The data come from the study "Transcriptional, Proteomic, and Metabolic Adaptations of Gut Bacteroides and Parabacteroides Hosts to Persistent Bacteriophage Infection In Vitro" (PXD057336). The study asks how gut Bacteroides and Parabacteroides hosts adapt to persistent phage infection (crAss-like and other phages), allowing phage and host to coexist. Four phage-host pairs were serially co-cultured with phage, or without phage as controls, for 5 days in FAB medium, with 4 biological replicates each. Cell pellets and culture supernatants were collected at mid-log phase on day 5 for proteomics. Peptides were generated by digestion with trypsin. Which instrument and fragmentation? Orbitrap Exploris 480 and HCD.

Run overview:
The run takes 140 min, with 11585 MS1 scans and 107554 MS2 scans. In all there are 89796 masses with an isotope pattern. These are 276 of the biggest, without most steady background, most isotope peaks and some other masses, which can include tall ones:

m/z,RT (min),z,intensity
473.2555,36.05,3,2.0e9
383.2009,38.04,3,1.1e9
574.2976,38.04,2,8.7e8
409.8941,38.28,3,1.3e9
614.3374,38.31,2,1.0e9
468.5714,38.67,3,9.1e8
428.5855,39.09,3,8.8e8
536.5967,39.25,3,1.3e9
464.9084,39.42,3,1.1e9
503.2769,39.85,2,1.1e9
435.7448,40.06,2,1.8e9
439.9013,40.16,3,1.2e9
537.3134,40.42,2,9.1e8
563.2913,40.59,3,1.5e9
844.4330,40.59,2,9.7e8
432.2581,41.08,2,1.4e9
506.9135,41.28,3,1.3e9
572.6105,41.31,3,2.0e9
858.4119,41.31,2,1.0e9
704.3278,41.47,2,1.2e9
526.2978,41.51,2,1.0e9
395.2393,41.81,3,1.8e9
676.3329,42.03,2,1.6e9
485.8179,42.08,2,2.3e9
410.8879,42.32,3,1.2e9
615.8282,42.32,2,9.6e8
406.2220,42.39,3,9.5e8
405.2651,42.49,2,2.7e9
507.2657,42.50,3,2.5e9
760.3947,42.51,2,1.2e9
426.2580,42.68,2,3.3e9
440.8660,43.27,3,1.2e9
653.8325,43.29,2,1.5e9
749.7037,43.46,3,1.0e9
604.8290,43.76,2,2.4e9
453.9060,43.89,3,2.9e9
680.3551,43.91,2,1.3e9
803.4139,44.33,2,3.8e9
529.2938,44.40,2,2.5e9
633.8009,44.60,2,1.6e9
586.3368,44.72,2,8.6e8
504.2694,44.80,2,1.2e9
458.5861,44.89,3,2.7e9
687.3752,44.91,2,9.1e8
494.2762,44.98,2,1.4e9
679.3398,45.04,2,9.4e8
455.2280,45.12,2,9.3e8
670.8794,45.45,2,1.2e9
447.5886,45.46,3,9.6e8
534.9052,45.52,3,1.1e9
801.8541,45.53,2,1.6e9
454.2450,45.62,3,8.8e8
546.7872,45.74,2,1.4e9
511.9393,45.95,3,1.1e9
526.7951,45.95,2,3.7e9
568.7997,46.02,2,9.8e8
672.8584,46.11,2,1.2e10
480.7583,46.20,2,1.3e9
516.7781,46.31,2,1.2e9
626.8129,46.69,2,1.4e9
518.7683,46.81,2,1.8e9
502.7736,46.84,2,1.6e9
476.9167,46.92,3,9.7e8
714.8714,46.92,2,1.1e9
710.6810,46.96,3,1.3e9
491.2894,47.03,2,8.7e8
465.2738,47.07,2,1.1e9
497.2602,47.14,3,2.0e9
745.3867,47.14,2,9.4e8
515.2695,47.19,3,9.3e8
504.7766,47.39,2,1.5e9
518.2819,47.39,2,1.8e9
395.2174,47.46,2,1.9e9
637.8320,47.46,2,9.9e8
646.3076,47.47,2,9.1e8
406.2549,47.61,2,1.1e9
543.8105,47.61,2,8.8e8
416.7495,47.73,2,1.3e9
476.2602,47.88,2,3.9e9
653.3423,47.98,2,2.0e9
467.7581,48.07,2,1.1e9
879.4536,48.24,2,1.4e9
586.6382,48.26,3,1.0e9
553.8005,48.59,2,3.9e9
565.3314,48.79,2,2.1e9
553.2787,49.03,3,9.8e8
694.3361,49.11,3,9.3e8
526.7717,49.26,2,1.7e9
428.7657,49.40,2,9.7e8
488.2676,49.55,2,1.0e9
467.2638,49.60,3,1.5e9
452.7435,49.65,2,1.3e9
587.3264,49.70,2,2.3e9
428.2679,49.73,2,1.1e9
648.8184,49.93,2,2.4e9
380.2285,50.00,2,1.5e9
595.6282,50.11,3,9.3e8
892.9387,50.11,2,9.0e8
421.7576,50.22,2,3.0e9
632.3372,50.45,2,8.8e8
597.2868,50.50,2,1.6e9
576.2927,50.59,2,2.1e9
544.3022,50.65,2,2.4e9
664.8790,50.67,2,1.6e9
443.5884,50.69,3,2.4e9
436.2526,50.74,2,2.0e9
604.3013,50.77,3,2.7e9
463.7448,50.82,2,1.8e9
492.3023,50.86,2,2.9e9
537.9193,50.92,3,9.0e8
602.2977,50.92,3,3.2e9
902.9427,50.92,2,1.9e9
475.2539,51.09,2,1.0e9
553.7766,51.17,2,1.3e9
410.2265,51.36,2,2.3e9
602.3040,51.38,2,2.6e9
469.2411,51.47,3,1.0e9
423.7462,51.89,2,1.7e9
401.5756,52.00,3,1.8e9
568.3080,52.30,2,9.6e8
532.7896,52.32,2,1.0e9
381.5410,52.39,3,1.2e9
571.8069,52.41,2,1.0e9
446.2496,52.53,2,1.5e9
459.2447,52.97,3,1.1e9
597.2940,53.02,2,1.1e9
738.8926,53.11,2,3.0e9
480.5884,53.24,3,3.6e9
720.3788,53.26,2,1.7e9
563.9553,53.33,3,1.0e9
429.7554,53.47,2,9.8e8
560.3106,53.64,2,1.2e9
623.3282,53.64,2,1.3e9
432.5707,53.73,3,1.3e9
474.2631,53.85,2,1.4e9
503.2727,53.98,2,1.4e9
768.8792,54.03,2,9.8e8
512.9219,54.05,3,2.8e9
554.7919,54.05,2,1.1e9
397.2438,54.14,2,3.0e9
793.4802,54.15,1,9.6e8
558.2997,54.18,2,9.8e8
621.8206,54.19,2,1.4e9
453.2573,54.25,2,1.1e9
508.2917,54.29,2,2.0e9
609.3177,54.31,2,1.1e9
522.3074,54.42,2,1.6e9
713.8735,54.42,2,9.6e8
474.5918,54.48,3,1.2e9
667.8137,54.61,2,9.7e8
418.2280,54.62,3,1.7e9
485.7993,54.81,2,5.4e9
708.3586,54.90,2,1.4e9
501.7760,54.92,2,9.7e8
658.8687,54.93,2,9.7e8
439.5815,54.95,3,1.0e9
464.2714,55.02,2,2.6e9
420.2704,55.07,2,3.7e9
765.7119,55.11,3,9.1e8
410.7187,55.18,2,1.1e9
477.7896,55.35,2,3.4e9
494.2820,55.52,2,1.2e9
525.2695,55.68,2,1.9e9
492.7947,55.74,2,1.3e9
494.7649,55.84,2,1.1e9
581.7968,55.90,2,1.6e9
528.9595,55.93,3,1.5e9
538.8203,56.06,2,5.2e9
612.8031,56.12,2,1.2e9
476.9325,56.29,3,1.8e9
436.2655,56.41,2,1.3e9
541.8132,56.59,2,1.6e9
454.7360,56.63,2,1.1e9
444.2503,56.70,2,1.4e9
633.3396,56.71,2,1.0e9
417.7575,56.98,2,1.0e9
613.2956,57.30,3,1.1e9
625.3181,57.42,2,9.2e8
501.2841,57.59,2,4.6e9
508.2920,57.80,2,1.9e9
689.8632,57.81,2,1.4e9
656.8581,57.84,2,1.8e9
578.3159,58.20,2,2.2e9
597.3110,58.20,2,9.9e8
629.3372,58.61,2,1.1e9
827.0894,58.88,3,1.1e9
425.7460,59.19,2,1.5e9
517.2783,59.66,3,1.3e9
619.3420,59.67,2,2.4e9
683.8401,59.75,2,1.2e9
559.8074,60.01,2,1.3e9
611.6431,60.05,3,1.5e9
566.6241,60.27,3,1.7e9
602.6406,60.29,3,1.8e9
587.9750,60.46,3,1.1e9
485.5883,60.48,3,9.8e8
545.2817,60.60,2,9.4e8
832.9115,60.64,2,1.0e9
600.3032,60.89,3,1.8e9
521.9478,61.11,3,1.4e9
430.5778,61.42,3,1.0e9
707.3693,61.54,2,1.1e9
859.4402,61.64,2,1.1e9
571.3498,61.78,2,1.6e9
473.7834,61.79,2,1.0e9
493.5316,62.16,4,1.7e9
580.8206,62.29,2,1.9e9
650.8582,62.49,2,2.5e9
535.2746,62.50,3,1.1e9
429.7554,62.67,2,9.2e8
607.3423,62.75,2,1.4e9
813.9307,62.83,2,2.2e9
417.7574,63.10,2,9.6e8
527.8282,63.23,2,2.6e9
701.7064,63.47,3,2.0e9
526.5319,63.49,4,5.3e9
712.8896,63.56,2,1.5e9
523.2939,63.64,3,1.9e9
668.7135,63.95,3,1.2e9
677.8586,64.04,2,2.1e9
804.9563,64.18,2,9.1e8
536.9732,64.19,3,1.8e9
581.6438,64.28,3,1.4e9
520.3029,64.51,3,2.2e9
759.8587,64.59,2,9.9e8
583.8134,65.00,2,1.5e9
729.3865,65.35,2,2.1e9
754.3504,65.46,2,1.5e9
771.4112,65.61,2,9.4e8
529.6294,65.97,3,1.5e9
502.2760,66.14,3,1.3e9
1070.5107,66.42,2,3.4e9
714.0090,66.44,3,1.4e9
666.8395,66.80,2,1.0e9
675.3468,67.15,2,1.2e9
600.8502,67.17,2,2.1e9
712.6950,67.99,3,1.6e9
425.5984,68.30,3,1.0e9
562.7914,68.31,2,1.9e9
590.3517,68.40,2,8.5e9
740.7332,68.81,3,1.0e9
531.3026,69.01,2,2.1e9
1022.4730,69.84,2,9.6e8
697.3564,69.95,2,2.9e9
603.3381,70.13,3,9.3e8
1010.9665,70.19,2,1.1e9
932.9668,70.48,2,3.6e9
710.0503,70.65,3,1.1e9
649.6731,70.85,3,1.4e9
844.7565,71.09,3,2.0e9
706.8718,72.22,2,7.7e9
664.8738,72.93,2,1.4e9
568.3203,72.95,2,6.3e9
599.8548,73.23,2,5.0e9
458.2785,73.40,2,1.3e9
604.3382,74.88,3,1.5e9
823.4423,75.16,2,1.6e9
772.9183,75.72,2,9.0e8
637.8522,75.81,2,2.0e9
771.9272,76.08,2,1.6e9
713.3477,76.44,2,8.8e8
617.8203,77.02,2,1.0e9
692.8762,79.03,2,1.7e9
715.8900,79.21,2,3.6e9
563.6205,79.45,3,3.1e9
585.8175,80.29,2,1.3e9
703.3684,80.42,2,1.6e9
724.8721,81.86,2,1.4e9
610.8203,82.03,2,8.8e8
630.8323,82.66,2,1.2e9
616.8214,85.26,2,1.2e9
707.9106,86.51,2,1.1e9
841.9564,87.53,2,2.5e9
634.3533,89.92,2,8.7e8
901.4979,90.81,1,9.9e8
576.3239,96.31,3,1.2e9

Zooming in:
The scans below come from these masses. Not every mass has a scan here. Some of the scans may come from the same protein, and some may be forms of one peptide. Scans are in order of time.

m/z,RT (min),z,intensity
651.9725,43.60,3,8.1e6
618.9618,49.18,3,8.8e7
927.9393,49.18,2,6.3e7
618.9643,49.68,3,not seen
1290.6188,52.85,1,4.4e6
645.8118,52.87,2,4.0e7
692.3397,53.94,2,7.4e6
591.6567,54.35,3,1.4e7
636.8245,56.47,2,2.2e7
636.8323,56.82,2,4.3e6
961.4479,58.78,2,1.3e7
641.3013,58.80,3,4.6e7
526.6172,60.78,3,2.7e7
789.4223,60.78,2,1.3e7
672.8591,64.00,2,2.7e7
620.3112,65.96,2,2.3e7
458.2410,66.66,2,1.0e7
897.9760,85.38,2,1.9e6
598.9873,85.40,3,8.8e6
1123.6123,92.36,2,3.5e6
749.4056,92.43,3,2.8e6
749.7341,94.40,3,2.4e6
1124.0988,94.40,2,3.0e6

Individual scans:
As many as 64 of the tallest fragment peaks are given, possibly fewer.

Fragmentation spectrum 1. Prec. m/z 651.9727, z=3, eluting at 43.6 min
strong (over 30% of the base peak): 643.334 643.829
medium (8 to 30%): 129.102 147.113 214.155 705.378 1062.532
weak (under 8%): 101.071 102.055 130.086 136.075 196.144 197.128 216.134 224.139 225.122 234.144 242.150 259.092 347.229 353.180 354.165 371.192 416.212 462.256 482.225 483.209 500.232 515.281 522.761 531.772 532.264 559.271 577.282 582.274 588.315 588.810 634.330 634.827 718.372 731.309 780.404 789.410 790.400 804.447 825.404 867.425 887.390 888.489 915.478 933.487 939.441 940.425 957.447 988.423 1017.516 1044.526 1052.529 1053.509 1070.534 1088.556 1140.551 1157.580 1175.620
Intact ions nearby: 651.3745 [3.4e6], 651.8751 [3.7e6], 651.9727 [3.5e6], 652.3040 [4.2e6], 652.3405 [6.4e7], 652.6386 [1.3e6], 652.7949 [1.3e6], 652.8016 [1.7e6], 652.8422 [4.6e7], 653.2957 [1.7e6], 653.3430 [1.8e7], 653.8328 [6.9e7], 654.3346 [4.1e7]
Best match: GNHQSYEASLSGGTDRFK (possible)
Protein: SusC/RagA family TonB-linked outer membrane protein (DWX27_19520, A0A415N0U0, Bacteroides intestinalis), if the peptide is right
Assigned peaks:
mz,ion
101.071,imm Q
102.055,imm E
129.102,y1-H2O
130.086,y1-NH3
136.075,imm Y
147.113,y1
634.330,y12(2+)
634.827,y12(2+)+i
705.378,y6-H2O
780.404,y7
867.425,y8
940.425,y17-NH3(2+)
Further peaks fit a co-eluting peptide: QLEEVKDDLSK [z=2] - y2 234.144, b2 242.150, y3 347.229, b3 371.192, y4 462.256, b4 500.232, y5 577.282, y7 804.447, y8 933.487, b8 957.447, y9 1062.532, b9 1070.534, y10 1175.620

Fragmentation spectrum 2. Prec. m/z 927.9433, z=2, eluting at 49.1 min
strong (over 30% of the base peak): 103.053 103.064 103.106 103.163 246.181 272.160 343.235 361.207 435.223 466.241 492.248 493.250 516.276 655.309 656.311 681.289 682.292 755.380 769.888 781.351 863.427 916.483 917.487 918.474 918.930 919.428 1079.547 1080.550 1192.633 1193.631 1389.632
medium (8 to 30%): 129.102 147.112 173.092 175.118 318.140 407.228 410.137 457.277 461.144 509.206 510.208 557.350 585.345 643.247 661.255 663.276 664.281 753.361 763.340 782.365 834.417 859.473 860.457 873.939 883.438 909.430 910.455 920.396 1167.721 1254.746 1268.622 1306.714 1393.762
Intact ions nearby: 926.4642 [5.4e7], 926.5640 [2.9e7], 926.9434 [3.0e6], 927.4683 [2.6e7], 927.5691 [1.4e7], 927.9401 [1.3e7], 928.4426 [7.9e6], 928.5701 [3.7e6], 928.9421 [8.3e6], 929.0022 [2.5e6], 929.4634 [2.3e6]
Best match: NSDRNPALAATYDYQR (probable)
Protein: SusC/RagA family TonB-linked outer membrane protein (DWX27_19520, A0A415N0U0, Bacteroides intestinalis)
Assigned peaks:
mz,ion
175.118,y1
466.241,y3
769.888,y13(2+)
918.930,precursor-H2O(2+)
919.428,precursor-NH3(2+)
1268.622,y11
1389.632,b13

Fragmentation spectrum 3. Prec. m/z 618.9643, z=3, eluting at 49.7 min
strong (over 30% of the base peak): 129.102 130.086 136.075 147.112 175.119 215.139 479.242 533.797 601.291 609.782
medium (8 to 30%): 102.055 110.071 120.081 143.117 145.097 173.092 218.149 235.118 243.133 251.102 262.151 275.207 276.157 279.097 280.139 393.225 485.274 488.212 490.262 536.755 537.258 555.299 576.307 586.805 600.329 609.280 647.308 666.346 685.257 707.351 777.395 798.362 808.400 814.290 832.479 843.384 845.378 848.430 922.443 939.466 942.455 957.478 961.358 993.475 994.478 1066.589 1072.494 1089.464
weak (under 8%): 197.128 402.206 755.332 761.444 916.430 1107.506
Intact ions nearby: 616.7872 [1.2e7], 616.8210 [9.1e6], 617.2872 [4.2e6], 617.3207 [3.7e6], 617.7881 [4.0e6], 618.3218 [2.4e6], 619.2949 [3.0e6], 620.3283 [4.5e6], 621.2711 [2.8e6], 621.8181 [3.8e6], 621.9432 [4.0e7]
Best match: NSDRNPALAATYDYQR (probable)
Protein: SusC/RagA family TonB-linked outer membrane protein (DWX27_19520, A0A415N0U0, Bacteroides intestinalis)
Assigned peaks:
mz,ion
136.075,imm Y
175.119,y1
845.378,y6
922.443,b9-NH3
939.466,b9
993.475,b10-NH3
994.478,b10-NH3+i

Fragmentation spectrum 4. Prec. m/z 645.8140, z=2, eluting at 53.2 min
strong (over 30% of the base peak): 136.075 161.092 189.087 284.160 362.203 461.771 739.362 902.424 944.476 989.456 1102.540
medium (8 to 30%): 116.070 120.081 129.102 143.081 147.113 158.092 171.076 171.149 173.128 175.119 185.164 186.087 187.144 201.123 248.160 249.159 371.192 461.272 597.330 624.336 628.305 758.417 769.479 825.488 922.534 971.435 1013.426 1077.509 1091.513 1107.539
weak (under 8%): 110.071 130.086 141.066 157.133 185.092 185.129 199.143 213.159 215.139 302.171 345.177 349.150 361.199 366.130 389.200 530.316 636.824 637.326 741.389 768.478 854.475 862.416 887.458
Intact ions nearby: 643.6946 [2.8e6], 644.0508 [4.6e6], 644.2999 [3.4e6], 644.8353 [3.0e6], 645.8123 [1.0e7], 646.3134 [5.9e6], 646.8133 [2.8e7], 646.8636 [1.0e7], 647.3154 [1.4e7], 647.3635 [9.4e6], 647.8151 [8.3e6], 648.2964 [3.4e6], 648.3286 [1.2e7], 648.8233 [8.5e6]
Best match: STLSYDYVNTK (confident)
Protein: SusC/RagA family TonB-linked outer membrane protein (DWX27_19520, A0A415N0U0, Bacteroides intestinalis)
Assigned peaks:
mz,ion
129.102,y1-H2O
130.086,y1-NH3
136.075,imm Y
147.113,y1
161.092,a2
171.076,b2-H2O
173.128,int LS-CO
187.144,int TL-CO
189.087,b2
201.123,int LS
215.139,int TL
248.160,y2
284.160,b3-H2O
302.171,b3
345.177,y3-NH3
362.203,y3
366.130,int SYD
371.192,b4-H2O
389.200,b4
461.272,y4
624.336,y5
739.362,y6
902.424,y7
989.456,y8
1102.540,y9
Further peaks fit a co-eluting peptide: NAYGEIDNLQR [z=2] - y1 175.119, b2 186.087, b3 349.150, y6 758.417, y7 887.458, y8 944.476, y9 1107.539

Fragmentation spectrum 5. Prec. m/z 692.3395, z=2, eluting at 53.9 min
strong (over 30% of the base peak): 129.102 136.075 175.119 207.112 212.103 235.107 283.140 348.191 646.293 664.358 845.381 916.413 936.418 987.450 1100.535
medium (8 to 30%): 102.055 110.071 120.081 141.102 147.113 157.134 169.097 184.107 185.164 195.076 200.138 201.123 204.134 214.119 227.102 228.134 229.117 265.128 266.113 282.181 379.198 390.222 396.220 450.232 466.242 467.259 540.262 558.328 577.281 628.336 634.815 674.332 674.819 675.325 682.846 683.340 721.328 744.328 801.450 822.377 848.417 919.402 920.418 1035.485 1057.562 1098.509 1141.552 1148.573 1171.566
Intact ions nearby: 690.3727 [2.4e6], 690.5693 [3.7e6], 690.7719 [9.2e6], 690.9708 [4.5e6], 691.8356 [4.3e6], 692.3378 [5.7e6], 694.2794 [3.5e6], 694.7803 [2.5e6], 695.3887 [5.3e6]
Best match: NPALAATYDYQR selected as M+1 (confident)
Protein: SusC/RagA family TonB-linked outer membrane protein (DWX27_19520, A0A415N0U0, Bacteroides intestinalis)
Assigned peaks:
mz,ion
136.075,imm Y
141.102,int PA-CO
169.097,int PA
175.119,y1
184.107,a2
195.076,b2-NH3
212.103,b2
265.128,b3-H2O
266.113,b3-NH3
282.181,int PAL
283.140,b3
379.198,b4-NH3
396.220,b4
450.232,b5-NH3
466.242,y3
467.259,b5
577.281,y10-H2O(2+)
634.815,y11(2+)
744.328,y5
845.381,y6
916.413,y7
987.450,y8
1100.535,y9
1171.566,y10

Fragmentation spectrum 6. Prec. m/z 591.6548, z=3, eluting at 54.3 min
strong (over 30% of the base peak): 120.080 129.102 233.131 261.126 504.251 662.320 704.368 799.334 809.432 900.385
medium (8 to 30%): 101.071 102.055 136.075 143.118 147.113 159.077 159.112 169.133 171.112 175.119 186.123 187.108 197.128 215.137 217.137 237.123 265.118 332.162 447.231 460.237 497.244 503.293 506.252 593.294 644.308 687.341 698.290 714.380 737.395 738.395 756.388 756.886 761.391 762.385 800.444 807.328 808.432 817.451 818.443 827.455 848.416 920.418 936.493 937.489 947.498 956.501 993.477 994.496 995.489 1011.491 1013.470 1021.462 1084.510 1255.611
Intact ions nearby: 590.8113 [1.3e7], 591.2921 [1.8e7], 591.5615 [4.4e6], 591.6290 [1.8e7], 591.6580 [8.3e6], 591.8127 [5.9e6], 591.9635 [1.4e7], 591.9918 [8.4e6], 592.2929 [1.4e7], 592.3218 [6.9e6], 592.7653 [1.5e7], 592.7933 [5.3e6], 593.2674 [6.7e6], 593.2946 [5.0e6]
Best match: VSNKGVELEINSTNIR (probable)
Protein: SusC/RagA family TonB-linked outer membrane protein (DWX27_19520, A0A415N0U0, Bacteroides intestinalis)
Assigned peaks:
mz,ion
102.055,imm E
159.112,a2
175.119,y1
187.108,b2
503.293,y4
687.341,y6-NH3
704.368,y6
714.380,b7
817.451,y7
827.455,b8
956.501,b9
Further peaks fit a co-eluting peptide: M(ox)LAGKPYFSVASGGGTGR [z=3] - b2 261.126, b3 332.162, y5 447.231, y6 504.251, y8 662.320, y9 761.391, y10 848.416, y11 995.489, b9 1011.491, y13 1255.611

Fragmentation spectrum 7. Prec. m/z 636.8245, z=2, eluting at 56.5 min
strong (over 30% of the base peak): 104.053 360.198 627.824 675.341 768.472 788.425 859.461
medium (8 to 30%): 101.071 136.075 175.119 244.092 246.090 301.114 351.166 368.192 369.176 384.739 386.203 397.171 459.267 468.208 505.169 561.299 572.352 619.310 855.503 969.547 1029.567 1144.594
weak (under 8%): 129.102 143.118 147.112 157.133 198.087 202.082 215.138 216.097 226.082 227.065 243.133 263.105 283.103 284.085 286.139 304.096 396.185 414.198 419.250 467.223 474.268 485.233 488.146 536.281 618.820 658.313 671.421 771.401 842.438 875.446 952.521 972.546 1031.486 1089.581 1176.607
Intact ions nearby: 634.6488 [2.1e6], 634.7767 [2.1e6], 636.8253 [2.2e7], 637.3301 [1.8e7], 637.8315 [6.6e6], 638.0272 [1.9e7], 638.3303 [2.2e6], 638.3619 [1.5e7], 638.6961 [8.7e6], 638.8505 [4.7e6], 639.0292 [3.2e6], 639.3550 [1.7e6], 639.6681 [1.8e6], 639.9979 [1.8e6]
Best match: QDGIAINSGLER (probable)
Protein: SusC/RagA family TonB-linked outer membrane protein (DWX27_19520, A0A415N0U0, Bacteroides intestinalis)
Assigned peaks:
mz,ion
101.071,a1
175.119,y1
202.082,int NS
215.138,int LE-CO
216.097,a2
226.082,b2-H2O
227.065,b2-NH3
243.133,int LE
244.092,b2
283.103,b3-H2O
284.085,b3-NH3
286.139,int DGI
301.114,b3
386.203,y7-NH3(2+)
396.185,b4-H2O
397.171,b4-NH3
414.198,b4
467.223,b5-H2O
468.208,b5-NH3
474.268,y4
485.233,b5
561.299,y5
627.824,precursor-H2O(2+)
658.313,y6-NH3
675.341,y6
771.401,y7-NH3
788.425,y7
842.438,y8-NH3
859.461,y8
972.546,y9
1029.567,y10
1144.594,y11
Further peaks fit a co-eluting peptide: GDMNSPVLVGGAR [z=2] - b3 304.096, y4 360.198, y5 459.267, b5 505.169, y6 572.352, y7 671.421, y8 768.472, y9 855.503, y10 969.547

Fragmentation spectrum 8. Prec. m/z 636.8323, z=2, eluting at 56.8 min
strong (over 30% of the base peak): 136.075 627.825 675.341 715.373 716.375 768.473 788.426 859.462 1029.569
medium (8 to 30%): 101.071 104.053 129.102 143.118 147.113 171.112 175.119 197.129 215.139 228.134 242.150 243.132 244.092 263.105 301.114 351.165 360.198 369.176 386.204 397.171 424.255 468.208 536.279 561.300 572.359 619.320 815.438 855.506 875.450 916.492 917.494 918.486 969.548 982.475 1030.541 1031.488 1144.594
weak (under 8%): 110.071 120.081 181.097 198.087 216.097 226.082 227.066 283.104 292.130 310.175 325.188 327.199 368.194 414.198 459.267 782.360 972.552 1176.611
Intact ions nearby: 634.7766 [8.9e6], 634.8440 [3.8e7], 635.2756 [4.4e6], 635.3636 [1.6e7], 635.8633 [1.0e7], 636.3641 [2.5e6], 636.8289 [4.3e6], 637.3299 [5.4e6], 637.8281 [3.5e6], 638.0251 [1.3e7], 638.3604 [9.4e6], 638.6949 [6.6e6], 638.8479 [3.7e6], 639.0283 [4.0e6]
Same precursor as scan 7 and at about the same time. The peaks in common include that scan's y1, y5, y6, y7, y8, y9, y10 and y11.
Best match: QDGIAINSGLER (confident)
Protein: SusC/RagA family TonB-linked outer membrane protein (DWX27_19520, A0A415N0U0, Bacteroides intestinalis)
Assigned peaks:
mz,ion
101.071,a1
143.118,int GI-CO
171.112,int GI
175.119,y1
215.139,int LE-CO
216.097,a2
226.082,b2-H2O
227.066,b2-NH3
228.134,int IN
242.150,int GIA
243.132,int LE
244.092,b2
283.104,b3-H2O
301.114,b3
386.204,y7-NH3(2+)
397.171,b4-NH3
414.198,b4
468.208,b5-NH3
561.300,y5
627.825,precursor-H2O(2+)
675.341,y6
782.360,b8-NH3
788.426,y7
859.462,y8
972.552,y9
1029.569,y10
1144.594,y11

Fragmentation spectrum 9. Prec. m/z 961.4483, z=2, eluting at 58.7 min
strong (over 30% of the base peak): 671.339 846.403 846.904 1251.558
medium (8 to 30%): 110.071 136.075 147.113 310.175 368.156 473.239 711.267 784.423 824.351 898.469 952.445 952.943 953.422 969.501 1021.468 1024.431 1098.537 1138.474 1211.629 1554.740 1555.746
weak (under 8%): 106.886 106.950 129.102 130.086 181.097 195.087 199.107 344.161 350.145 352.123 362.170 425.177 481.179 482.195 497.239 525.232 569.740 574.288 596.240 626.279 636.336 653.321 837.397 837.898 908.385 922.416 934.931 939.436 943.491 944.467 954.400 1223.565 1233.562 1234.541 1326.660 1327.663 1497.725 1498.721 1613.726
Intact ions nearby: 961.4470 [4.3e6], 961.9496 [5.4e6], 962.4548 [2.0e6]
Best match: TEHGGNDLEANIPTYYK (confident)
Protein: SusC/RagA family TonB-linked outer membrane protein (DWX27_19520, A0A415N0U0, Bacteroides intestinalis)
Assigned peaks:
mz,ion
110.071,imm H
129.102,y1-H2O
130.086,y1-NH3
136.075,imm Y
147.113,y1
181.097,int PT-H2O
195.087,int HG
199.107,int PT
310.175,y2
344.161,int PTY-H2O
350.145,b3-H2O
362.170,int PTY
368.156,b3
425.177,b4
473.239,y3
482.195,b5
525.232,int PTYY
569.740,b11(2+)
574.288,y4
596.240,b6
626.279,b12(2+)
671.339,y5
711.267,b7
784.423,y6
824.351,b8
837.397,y15-H2O(2+)
837.898,y15-NH3(2+)
846.403,y15(2+)
846.904,y15(2+)+i
898.469,y7
952.445,precursor-H2O(2+)
952.943,precursor-NH3(2+)
969.501,y8
1024.431,b10
1098.537,y9
1138.474,b11
1211.629,y10
1223.565,a12
1234.541,b12-NH3
1251.558,b12
1326.660,y11
1327.663,y11+i
1497.725,y13
1498.721,y13+i
1554.740,y14
1555.746,y14+i

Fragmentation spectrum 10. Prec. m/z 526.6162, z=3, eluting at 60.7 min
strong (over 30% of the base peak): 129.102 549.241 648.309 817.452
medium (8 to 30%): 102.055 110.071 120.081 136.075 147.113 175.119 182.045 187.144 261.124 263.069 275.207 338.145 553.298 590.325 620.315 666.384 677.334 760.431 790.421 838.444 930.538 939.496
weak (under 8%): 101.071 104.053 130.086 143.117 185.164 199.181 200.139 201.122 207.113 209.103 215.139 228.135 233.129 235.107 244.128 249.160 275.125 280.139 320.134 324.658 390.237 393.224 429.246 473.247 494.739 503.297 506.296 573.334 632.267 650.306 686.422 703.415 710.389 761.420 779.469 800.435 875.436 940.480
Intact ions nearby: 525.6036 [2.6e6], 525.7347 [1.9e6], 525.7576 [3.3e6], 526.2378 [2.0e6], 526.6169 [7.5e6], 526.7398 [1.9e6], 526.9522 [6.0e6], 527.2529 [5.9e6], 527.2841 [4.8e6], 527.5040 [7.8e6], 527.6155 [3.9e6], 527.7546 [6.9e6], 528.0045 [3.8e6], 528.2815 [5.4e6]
Best match: HAEPNVIGGLSNTLR (confident)
Protein: SusC/RagA family TonB-linked outer membrane protein (DWX27_19520, A0A415N0U0, Bacteroides intestinalis)
Assigned peaks:
mz,ion
102.055,imm E
110.071,imm H
175.119,y1
187.144,int TL-CO
201.122,int LS
209.103,b2
215.139,int TL
228.135,int IGG
275.125,b5(2+)
320.134,b3-H2O
324.658,b6(2+)
338.145,b3
503.297,y4
506.296,y10-H2O(2+)
549.241,b5
590.325,y5
620.315,a6
648.309,b6
703.415,y6
760.431,y7
817.452,y8
875.436,b9
930.538,y9
Further peaks fit a co-eluting peptide: M(ox)EC(cam)EMEKPYILIYDKK [z=4] - y1 147.113, y2 275.207, y3 390.237, y4 553.298, y5 666.384, y6 779.469

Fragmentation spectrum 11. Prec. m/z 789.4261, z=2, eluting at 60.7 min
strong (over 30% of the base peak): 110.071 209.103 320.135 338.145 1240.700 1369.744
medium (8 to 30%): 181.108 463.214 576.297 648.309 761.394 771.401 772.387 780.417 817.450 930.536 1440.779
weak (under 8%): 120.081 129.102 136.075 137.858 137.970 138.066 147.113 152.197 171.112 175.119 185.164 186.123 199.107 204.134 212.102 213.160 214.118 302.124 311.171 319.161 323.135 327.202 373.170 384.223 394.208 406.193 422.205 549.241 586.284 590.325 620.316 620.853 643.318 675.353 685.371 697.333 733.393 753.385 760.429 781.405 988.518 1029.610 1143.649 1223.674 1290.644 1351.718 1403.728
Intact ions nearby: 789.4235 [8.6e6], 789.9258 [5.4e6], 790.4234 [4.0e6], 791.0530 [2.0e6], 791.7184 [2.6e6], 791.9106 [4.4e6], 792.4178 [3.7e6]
The same neutral mass as scan 10, in a different charge state and at about the same time. The peaks in common include that scan's b3, b5, b6, y1, y5, y7, y8 and y9.
Best match: HAEPNVIGGLSNTLR (confident)
Protein: SusC/RagA family TonB-linked outer membrane protein (DWX27_19520, A0A415N0U0, Bacteroides intestinalis)
Assigned peaks:
mz,ion
110.071,imm H
171.112,int IG
175.119,y1
181.108,a2
185.164,int VI-CO
186.123,int NV-CO
209.103,b2
212.102,int PN
213.160,int VI
214.118,int NV
311.171,int PNV
320.135,b3-H2O
327.202,int NVI
338.145,b3
384.223,int NVIG
549.241,b5
590.325,y5
620.316,a6
620.853,y12(2+)
648.309,b6
685.371,y13(2+)
760.429,y7
761.394,b7
780.417,precursor-H2O(2+)
817.450,y8
930.536,y9
988.518,b10
1029.610,y10
1143.649,y11
1223.674,y12-NH3
1240.700,y12
1290.644,b13
1369.744,y13
1403.728,b14
1440.779,y14

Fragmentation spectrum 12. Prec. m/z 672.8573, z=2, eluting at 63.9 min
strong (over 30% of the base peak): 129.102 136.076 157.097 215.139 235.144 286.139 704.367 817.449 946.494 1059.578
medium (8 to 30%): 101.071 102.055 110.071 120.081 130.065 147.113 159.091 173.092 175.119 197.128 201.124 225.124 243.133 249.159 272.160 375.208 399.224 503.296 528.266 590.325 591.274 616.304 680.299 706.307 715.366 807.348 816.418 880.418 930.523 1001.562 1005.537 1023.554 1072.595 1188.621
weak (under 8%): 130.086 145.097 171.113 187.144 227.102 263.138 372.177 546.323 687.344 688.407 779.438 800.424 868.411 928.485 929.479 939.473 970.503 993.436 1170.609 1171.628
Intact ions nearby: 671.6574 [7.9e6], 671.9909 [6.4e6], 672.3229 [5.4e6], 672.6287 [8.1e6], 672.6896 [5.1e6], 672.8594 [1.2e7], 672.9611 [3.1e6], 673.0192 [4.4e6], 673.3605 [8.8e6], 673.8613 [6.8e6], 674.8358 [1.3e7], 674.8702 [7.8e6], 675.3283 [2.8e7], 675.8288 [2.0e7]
Against scan 6, this peptide measures about 428.24 Da lighter. The peaks in common include scan 6's y1, y4, y6 and y7. Shifted by that mass: scan 6's b7 to 286.139 (b3 here), b8 to 399.224 (b4 here), b9 to 528.266 (b5 here).
Best match: GVELEINSTNIR (confident)
Protein: SusC/RagA family TonB-linked outer membrane protein (DWX27_19520, A0A415N0U0, Bacteroides intestinalis)
Assigned peaks:
mz,ion
102.055,imm E
129.102,a2
157.097,b2
175.119,y1
215.139,int EL-CO
225.124,int EL-H2O
243.133,int EL
286.139,b3
372.177,int ELE
399.224,b4
503.296,y4
528.266,b5
590.325,y5
687.344,y6-NH3
704.367,y6
800.424,y7-NH3
817.449,y7
928.485,y8-H2O
946.494,y8
1059.578,y9
1170.609,b11
1188.621,y10

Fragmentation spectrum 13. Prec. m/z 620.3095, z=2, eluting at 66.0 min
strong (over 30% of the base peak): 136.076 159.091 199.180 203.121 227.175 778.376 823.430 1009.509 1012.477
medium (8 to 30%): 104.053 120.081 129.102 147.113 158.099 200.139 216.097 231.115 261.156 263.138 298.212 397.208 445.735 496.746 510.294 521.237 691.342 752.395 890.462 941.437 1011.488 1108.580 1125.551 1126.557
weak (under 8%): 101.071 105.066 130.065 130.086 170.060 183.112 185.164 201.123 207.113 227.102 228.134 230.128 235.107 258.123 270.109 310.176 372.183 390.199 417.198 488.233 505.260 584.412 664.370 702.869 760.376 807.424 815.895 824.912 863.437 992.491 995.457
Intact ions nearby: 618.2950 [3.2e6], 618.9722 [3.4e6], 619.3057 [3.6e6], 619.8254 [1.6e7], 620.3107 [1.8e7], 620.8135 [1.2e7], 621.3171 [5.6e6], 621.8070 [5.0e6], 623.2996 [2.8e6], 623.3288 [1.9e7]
Best match: MVWANQLSYK (confident)
Protein: SusC/RagA family TonB-linked outer membrane protein (DWX27_19520, A0A415N0U0, Bacteroides intestinalis)
Assigned peaks:
mz,ion
101.071,imm Q
104.053,imm M
129.102,y1-H2O
130.086,y1-NH3
136.076,imm Y
147.113,y1
159.091,imm W
183.112,int LS-H2O
201.123,int LS
203.121,a2
230.128,int WA-CO
231.115,b2
258.123,int WA
310.176,y2
397.208,y3
417.198,b3
488.233,b4
496.746,y8-NH3(2+)
505.260,y8(2+)
510.294,y4
752.395,y6
823.430,y7
992.491,y8-NH3
1009.509,y8
1108.580,y9
Further peaks fit a co-eluting peptide: ILAYSGLMENK [z=2] - b2 227.175, y2 261.156, b3 298.212, y3 390.199, y4 521.237, y6 691.342, y7 778.376, y8 941.437, y9 1012.477

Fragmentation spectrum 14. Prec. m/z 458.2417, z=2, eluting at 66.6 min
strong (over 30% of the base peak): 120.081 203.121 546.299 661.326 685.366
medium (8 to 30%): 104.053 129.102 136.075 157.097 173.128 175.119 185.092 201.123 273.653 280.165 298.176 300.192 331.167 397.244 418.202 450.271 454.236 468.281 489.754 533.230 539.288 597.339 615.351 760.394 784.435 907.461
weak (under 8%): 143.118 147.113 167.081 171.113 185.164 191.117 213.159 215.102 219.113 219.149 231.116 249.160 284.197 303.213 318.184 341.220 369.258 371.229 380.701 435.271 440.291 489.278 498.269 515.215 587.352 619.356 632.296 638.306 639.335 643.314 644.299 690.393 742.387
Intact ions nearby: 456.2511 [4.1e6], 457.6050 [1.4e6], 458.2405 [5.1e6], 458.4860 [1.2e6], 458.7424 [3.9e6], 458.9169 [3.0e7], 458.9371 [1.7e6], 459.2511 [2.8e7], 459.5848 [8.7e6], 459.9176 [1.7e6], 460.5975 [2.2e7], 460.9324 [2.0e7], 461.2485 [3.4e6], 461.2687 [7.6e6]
Best match: MVSYLFR (likely)
Protein: SusC/RagA family TonB-linked outer membrane protein (DWX27_19520, A0A415N0U0, Bacteroides intestinalis), if the peptide is right
Assigned peaks:
mz,ion
104.053,imm M
120.081,imm F
136.075,imm Y
175.119,y1
203.121,a2
231.116,b2
435.271,y3
685.366,y5
784.435,y6

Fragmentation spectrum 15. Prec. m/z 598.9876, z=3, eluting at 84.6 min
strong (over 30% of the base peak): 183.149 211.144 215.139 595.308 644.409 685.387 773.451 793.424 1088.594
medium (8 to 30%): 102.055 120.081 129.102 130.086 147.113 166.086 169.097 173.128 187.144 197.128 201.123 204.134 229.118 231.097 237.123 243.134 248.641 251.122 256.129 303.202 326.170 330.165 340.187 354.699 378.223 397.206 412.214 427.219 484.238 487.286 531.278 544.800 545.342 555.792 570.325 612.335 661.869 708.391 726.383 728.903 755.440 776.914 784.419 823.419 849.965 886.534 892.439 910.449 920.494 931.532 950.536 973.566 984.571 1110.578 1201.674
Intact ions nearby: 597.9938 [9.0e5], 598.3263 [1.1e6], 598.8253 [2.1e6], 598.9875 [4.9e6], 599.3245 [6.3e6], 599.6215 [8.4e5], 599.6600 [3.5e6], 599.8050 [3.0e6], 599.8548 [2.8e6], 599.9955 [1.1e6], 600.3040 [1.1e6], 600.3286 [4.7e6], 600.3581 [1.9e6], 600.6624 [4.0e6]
Best match: EITEVIDEAHAIVLDK (probable)
Protein: SusC/RagA family TonB-linked outer membrane protein (DWX27_19520, A0A415N0U0, Bacteroides intestinalis)
Assigned peaks:
mz,ion
102.055,a1
129.102,y1-H2O
130.086,y1-NH3
147.113,y1
215.139,a2
243.134,b2
326.170,b3-H2O
330.165,int TEV
555.792,y10(2+)
612.335,y11(2+)
661.869,y12(2+)
726.383,y13(2+)
776.914,y14(2+)
1110.578,y10

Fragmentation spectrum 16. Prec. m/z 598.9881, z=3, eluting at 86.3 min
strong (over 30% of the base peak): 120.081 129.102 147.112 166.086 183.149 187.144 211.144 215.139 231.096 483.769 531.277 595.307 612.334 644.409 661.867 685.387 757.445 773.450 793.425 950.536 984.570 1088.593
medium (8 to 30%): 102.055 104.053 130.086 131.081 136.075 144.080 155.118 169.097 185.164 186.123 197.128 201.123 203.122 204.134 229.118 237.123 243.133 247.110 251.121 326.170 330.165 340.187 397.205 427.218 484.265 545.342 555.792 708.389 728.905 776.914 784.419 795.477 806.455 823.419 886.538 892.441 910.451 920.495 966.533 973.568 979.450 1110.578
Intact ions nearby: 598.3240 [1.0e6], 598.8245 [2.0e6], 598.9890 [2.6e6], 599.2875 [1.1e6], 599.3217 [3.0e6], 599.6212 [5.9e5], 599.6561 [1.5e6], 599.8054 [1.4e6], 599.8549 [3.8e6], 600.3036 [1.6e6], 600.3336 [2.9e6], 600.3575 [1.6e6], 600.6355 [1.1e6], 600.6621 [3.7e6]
The same precursor as scan 15, but 2 min later. The peaks in common include scan 15's b2, y1, y10, y10(2+), y11(2+), y12(2+) and y14(2+).
Best match: EITEVIDEAHAIVLDK (probable)
Protein: SusC/RagA family TonB-linked outer membrane protein (DWX27_19520, A0A415N0U0, Bacteroides intestinalis)
Assigned peaks:
mz,ion
102.055,a1
129.102,y1-H2O
130.086,y1-NH3
147.112,y1
215.139,a2
243.133,b2
326.170,b3-H2O
330.165,int TEV
555.792,y10(2+)
612.334,y11(2+)
661.867,y12(2+)
776.914,y14(2+)
795.477,y7
1110.578,y10

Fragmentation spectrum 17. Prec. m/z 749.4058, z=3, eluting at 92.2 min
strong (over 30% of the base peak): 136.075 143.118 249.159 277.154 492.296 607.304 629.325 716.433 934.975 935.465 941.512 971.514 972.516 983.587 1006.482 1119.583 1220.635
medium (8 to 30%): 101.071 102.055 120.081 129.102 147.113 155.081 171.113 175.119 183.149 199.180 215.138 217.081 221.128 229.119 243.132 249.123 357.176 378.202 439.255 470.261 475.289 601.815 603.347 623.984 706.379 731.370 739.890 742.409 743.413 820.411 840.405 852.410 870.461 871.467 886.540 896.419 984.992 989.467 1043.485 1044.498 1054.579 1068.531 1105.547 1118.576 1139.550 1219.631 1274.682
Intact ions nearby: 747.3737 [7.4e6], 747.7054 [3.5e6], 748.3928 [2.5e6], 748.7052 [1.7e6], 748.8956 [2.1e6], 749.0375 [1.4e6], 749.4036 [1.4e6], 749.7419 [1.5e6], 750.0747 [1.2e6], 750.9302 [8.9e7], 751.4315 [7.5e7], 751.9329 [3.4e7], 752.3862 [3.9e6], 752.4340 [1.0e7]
Best match: GLSSLTNGYLEQPGIIQSQLK (probable)
Protein: SusC/RagA family TonB-linked outer membrane protein (DWX27_19520, A0A415N0U0, Bacteroides intestinalis)
Assigned peaks:
mz,ion
101.071,imm Q
102.055,imm E
129.102,y1-H2O
136.075,imm Y
143.118,a2
147.113,y1
171.113,b2
475.289,y4
492.296,y9(2+)
603.347,y5
716.433,y6
743.413,precursor-H2O(3+)
886.540,y8
983.587,y9

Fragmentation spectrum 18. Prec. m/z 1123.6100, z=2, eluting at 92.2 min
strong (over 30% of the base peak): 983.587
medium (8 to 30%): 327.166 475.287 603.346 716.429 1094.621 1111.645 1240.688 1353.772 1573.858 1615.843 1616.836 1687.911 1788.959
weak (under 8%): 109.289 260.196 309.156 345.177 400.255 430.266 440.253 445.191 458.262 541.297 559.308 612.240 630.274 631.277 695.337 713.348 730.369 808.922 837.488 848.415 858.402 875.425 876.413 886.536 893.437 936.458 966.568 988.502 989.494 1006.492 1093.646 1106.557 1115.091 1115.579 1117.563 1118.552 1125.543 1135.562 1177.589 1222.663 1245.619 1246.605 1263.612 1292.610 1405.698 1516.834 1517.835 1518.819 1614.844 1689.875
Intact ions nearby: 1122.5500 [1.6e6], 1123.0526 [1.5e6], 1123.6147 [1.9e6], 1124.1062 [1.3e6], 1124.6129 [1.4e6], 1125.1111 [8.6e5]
Same neutral mass as scan 17, in a different charge state and at about the same time. Recurring here: scan 17's y4, y5, y6, y8 and y9.
Best match: GLSSLTNGYLEQPGIIQSQLK (confident)
Protein: SusC/RagA family TonB-linked outer membrane protein (DWX27_19520, A0A415N0U0, Bacteroides intestinalis)
Assigned peaks:
mz,ion
260.196,y2
327.166,b4-H2O
345.177,b4
430.266,a5
440.253,b5-H2O
458.262,b5
475.287,y4
541.297,b6-H2O
559.308,b6
603.346,y5
713.348,b8-NH3
716.429,y6
730.369,b8
875.425,b9-H2O
876.413,b9-NH3
886.536,y8
893.437,b9
966.568,y9-NH3
983.587,y9
988.502,b10-H2O
989.494,b10-NH3
1094.621,y10-NH3
1111.645,y10
1115.091,precursor-NH3(2+)
1135.562,b11
1240.688,y11
1245.619,b12-H2O
1246.605,b12-NH3
1263.612,b12
1353.772,y12
1516.834,y13
1517.835,y13+i
1573.858,y14
1687.911,y15
1788.959,y16

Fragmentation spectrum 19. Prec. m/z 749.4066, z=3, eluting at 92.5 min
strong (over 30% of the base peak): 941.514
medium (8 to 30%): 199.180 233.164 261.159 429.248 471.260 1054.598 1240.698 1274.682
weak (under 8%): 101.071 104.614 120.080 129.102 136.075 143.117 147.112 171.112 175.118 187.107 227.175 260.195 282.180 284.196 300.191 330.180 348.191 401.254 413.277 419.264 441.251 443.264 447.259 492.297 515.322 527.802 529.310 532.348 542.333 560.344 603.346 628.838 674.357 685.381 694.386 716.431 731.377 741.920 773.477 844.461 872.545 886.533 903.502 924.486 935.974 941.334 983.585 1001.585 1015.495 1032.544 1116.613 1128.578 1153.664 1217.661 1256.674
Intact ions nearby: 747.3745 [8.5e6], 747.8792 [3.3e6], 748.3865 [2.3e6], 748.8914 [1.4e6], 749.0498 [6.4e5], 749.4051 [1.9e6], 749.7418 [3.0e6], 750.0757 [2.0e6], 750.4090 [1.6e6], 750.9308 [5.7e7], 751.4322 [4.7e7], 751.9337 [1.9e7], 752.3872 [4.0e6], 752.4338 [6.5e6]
Same precursor as scan 17 and at about the same time. The peaks in common include that scan's b2, y1, y5, y6, y8, y9 and y9(2+).
Best match: GLSSLTNGYLEQPGIIQSQLK (probable)
Protein: SusC/RagA family TonB-linked outer membrane protein (DWX27_19520, A0A415N0U0, Bacteroides intestinalis)
Assigned peaks:
mz,ion
101.071,imm Q
129.102,y1-H2O
136.075,imm Y
143.117,a2
147.112,y1
171.112,b2
260.195,y2
492.297,y9(2+)
603.346,y5
716.431,y6
844.461,y15(2+)
886.533,y8
983.585,y9
1240.698,y11

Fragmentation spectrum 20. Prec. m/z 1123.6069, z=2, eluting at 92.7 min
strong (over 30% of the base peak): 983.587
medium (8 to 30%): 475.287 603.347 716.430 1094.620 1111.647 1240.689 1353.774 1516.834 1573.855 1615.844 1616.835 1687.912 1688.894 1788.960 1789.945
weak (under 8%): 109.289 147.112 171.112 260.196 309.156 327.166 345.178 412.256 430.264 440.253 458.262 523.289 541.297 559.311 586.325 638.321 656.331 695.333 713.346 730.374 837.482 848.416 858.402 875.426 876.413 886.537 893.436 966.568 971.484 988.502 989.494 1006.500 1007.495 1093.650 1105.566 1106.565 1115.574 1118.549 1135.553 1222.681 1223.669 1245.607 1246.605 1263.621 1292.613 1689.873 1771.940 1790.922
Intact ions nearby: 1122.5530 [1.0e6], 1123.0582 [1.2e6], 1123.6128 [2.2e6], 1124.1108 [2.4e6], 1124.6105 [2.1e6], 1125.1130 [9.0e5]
Same neutral mass as scan 19, at another charge and at about the same time. Shared peaks include scan 19's b2, y1, y2, y5, y6, y8, y9 and y11.
Best match: GLSSLTNGYLEQPGIIQSQLK (confident)
Protein: SusC/RagA family TonB-linked outer membrane protein (DWX27_19520, A0A415N0U0, Bacteroides intestinalis)
Assigned peaks:
mz,ion
147.112,y1
171.112,b2
260.196,y2
327.166,b4-H2O
345.178,b4
412.256,int GIIQ
430.264,a5
440.253,b5-H2O
458.262,b5
475.287,y4
541.297,b6-H2O
559.311,b6
586.325,y5-NH3
603.347,y5
656.331,b7-NH3
713.346,b8-NH3
716.430,y6
730.374,b8
875.426,b9-H2O
876.413,b9-NH3
886.537,y8
893.436,b9
966.568,y9-NH3
983.587,y9
988.502,b10-H2O
989.494,b10-NH3
1094.620,y10-NH3
1111.647,y10
1135.553,b11
1222.681,y11-H2O
1223.669,y11-NH3
1240.689,y11
1245.607,b12-H2O
1246.605,b12-NH3
1263.621,b12
1353.774,y12
1516.834,y13
1573.855,y14
1687.912,y15
1771.940,b17
1788.960,y16

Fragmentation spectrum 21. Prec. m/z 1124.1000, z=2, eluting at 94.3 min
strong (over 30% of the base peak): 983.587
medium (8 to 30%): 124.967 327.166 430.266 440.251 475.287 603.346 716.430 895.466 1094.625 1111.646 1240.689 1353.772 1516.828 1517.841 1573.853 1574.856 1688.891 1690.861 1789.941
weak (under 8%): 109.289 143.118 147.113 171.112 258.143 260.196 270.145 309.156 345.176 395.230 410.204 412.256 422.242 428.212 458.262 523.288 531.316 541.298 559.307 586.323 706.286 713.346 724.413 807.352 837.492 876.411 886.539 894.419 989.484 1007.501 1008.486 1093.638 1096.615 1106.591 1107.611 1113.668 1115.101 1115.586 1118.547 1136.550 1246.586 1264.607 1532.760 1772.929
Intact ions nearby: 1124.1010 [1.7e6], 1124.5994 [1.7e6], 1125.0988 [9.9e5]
Compared with scan 18, this peptide measures about 0.98 Da heavier. Recurring here: scan 18's y6, y8, y9, y10, y11, y12, y13 and y14. Moved by the same mass: that scan's b9 to 894.419, b11 to 1136.550, b12 to 1264.607, y15 to 1688.891, y16 to 1789.941.
Best match: GLSSLTN(deam)GYLEQPGIIQSQLK (confident)
Protein: SusC/RagA family TonB-linked outer membrane protein (DWX27_19520, A0A415N0U0, Bacteroides intestinalis)
Assigned peaks:
mz,ion
143.118,a2
147.113,y1
171.112,b2
258.143,b3
260.196,y2
327.166,b4-H2O
345.176,b4
412.256,int GIIQ
430.266,a5
440.251,b5-H2O
458.262,b5
475.287,y4
531.316,a6
541.298,b6-H2O
559.307,b6
586.323,y5-NH3
603.346,y5
713.346,b8-H2O
716.430,y6
876.411,b9-H2O
886.539,y8
894.419,b9
895.466,y16(2+)
983.587,y9
989.484,b10-H2O
1007.501,b10
1093.638,y10-H2O
1094.625,y10-NH3
1111.646,y10
1115.101,precursor-H2O(2+)
1115.586,precursor-NH3(2+)
1118.547,b11-H2O
1136.550,b11
1240.689,y11
1246.586,b12-H2O
1264.607,b12
1353.772,y12
1516.828,y13
1517.841,y13+i
1573.853,y14
1574.856,y14+i
1688.891,y15
1772.929,b17
1789.941,y16

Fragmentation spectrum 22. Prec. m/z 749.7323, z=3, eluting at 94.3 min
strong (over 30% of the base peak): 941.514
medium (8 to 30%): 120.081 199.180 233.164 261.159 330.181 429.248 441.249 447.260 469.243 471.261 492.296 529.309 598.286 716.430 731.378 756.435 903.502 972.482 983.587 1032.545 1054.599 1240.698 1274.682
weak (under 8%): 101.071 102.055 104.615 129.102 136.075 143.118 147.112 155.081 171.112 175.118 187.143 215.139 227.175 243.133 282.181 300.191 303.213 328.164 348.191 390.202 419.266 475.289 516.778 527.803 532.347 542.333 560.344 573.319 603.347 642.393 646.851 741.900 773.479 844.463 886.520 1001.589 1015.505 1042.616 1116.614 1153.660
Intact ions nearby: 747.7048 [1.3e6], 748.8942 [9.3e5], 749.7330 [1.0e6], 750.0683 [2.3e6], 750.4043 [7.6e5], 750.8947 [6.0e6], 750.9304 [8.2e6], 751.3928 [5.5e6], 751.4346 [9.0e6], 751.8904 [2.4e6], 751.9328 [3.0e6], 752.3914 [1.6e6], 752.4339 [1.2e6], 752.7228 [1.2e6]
The same neutral mass as scan 21, in a different charge state and at about the same time. The peaks in common include scan 21's b2, y1, y4, y5, y6, y9 and y11.
Best match: GLSSLTN(deam)GYLEQPGIIQSQLK (likely)
Protein: SusC/RagA family TonB-linked outer membrane protein (DWX27_19520, A0A415N0U0, Bacteroides intestinalis), if the peptide is right
Assigned peaks:
mz,ion
101.071,imm Q
102.055,imm E
129.102,y1-H2O
136.075,imm Y
143.118,a2
147.112,y1
171.112,b2
475.289,y4
492.296,y9(2+)
603.347,y5
716.430,y6
983.587,y9
1240.698,y11

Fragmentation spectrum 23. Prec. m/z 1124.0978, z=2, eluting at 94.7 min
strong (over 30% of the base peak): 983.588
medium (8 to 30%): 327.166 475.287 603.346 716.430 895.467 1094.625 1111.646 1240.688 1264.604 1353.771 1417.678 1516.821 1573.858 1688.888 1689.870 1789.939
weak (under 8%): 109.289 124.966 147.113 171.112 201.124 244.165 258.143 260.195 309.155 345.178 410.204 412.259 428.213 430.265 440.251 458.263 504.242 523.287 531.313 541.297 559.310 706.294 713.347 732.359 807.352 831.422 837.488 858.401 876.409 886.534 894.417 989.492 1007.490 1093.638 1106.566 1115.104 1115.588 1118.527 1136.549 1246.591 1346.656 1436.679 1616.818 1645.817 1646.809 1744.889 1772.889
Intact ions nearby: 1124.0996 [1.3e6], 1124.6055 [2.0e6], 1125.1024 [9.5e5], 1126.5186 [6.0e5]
The same precursor as scan 21 and at about the same time. The peaks in common include scan 21's y10, y11, y12, y13, y14, y15, y16 and y16(2+).
Best match: GLSSLTN(deam)GYLEQPGIIQSQLK (confident)
Protein: SusC/RagA family TonB-linked outer membrane protein (DWX27_19520, A0A415N0U0, Bacteroides intestinalis)
Assigned peaks:
mz,ion
147.113,y1
171.112,b2
201.124,int LS
258.143,b3
260.195,y2
327.166,b4-H2O
345.178,b4
430.265,a5
440.251,b5-H2O
458.263,b5
475.287,y4
531.313,a6
541.297,b6-H2O
559.310,b6
603.346,y5
713.347,b8-H2O
716.430,y6
876.409,b9-H2O
886.534,y8
894.417,b9
895.467,y16(2+)
983.588,y9
989.492,b10-H2O
1007.490,b10
1093.638,y10-H2O
1094.625,y10-NH3
1111.646,y10
1115.104,precursor-H2O(2+)
1115.588,precursor-NH3(2+)
1118.527,b11-H2O
1136.549,b11
1240.688,y11
1246.591,b12-H2O
1264.604,b12
1353.771,y12
1516.821,y13
1573.858,y14
1688.888,y15
1772.889,b17
1789.939,y16

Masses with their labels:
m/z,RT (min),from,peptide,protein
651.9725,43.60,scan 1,GNHQSYEASLSGGTDRFK (uncertain),"SusC/RagA family TonB-linked outer membrane protein (A0A415N0U0), if the peptide is right"
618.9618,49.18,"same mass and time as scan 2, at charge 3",NSDRNPALAATYDYQR,SusC/RagA family TonB-linked outer membrane protein (A0A415N0U0)
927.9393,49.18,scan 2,NSDRNPALAATYDYQR,SusC/RagA family TonB-linked outer membrane protein (A0A415N0U0)
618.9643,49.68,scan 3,NSDRNPALAATYDYQR,SusC/RagA family TonB-linked outer membrane protein (A0A415N0U0)
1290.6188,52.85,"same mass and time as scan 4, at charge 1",STLSYDYVNTK,SusC/RagA family TonB-linked outer membrane protein (A0A415N0U0)
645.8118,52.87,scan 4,STLSYDYVNTK,SusC/RagA family TonB-linked outer membrane protein (A0A415N0U0)
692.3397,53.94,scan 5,NPALAATYDYQR selected as M+1,SusC/RagA family TonB-linked outer membrane protein (A0A415N0U0)
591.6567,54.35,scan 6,VSNKGVELEINSTNIR,SusC/RagA family TonB-linked outer membrane protein (A0A415N0U0)
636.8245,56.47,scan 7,QDGIAINSGLER,SusC/RagA family TonB-linked outer membrane protein (A0A415N0U0)
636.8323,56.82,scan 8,QDGIAINSGLER,SusC/RagA family TonB-linked outer membrane protein (A0A415N0U0)
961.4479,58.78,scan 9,TEHGGNDLEANIPTYYK,SusC/RagA family TonB-linked outer membrane protein (A0A415N0U0)
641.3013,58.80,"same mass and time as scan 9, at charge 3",TEHGGNDLEANIPTYYK,SusC/RagA family TonB-linked outer membrane protein (A0A415N0U0)
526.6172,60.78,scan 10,HAEPNVIGGLSNTLR,SusC/RagA family TonB-linked outer membrane protein (A0A415N0U0)
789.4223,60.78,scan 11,HAEPNVIGGLSNTLR,SusC/RagA family TonB-linked outer membrane protein (A0A415N0U0)
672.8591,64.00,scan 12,GVELEINSTNIR,SusC/RagA family TonB-linked outer membrane protein (A0A415N0U0)
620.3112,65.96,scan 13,MVWANQLSYK,SusC/RagA family TonB-linked outer membrane protein (A0A415N0U0)
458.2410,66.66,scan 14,MVSYLFR (uncertain),"SusC/RagA family TonB-linked outer membrane protein (A0A415N0U0), if the peptide is right"
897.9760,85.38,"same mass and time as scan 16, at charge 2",EITEVIDEAHAIVLDK,SusC/RagA family TonB-linked outer membrane protein (A0A415N0U0)
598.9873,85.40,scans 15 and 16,EITEVIDEAHAIVLDK,SusC/RagA family TonB-linked outer membrane protein (A0A415N0U0)
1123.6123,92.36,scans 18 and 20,GLSSLTNGYLEQPGIIQSQLK,SusC/RagA family TonB-linked outer membrane protein (A0A415N0U0)
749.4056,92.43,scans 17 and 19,GLSSLTNGYLEQPGIIQSQLK,SusC/RagA family TonB-linked outer membrane protein (A0A415N0U0)
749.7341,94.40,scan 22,GLSSLTN(deam)GYLEQPGIIQSQLK (uncertain),"SusC/RagA family TonB-linked outer membrane protein (A0A415N0U0), if the peptide is right"
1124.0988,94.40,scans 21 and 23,GLSSLTN(deam)GYLEQPGIIQSQLK,SusC/RagA family TonB-linked outer membrane protein (A0A415N0U0)

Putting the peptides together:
- Scans 2, 3, 4, 5, 6, 7, 8, 9, 10, 11, 12, 13, 15, 16, 17, 18, 19, 20, 21 and 23: 11 peptides of SusC/RagA family TonB-linked outer membrane protein (DWX27_19520, A0A415N0U0, Bacteroides intestinalis). These scans cover residues 459-470, 538-553, 577-587, 616-625, 767-787, 847-862, 938-968 and 994-1010 of its 1118 residues. Scans 1, 14 and 22 may belong here too.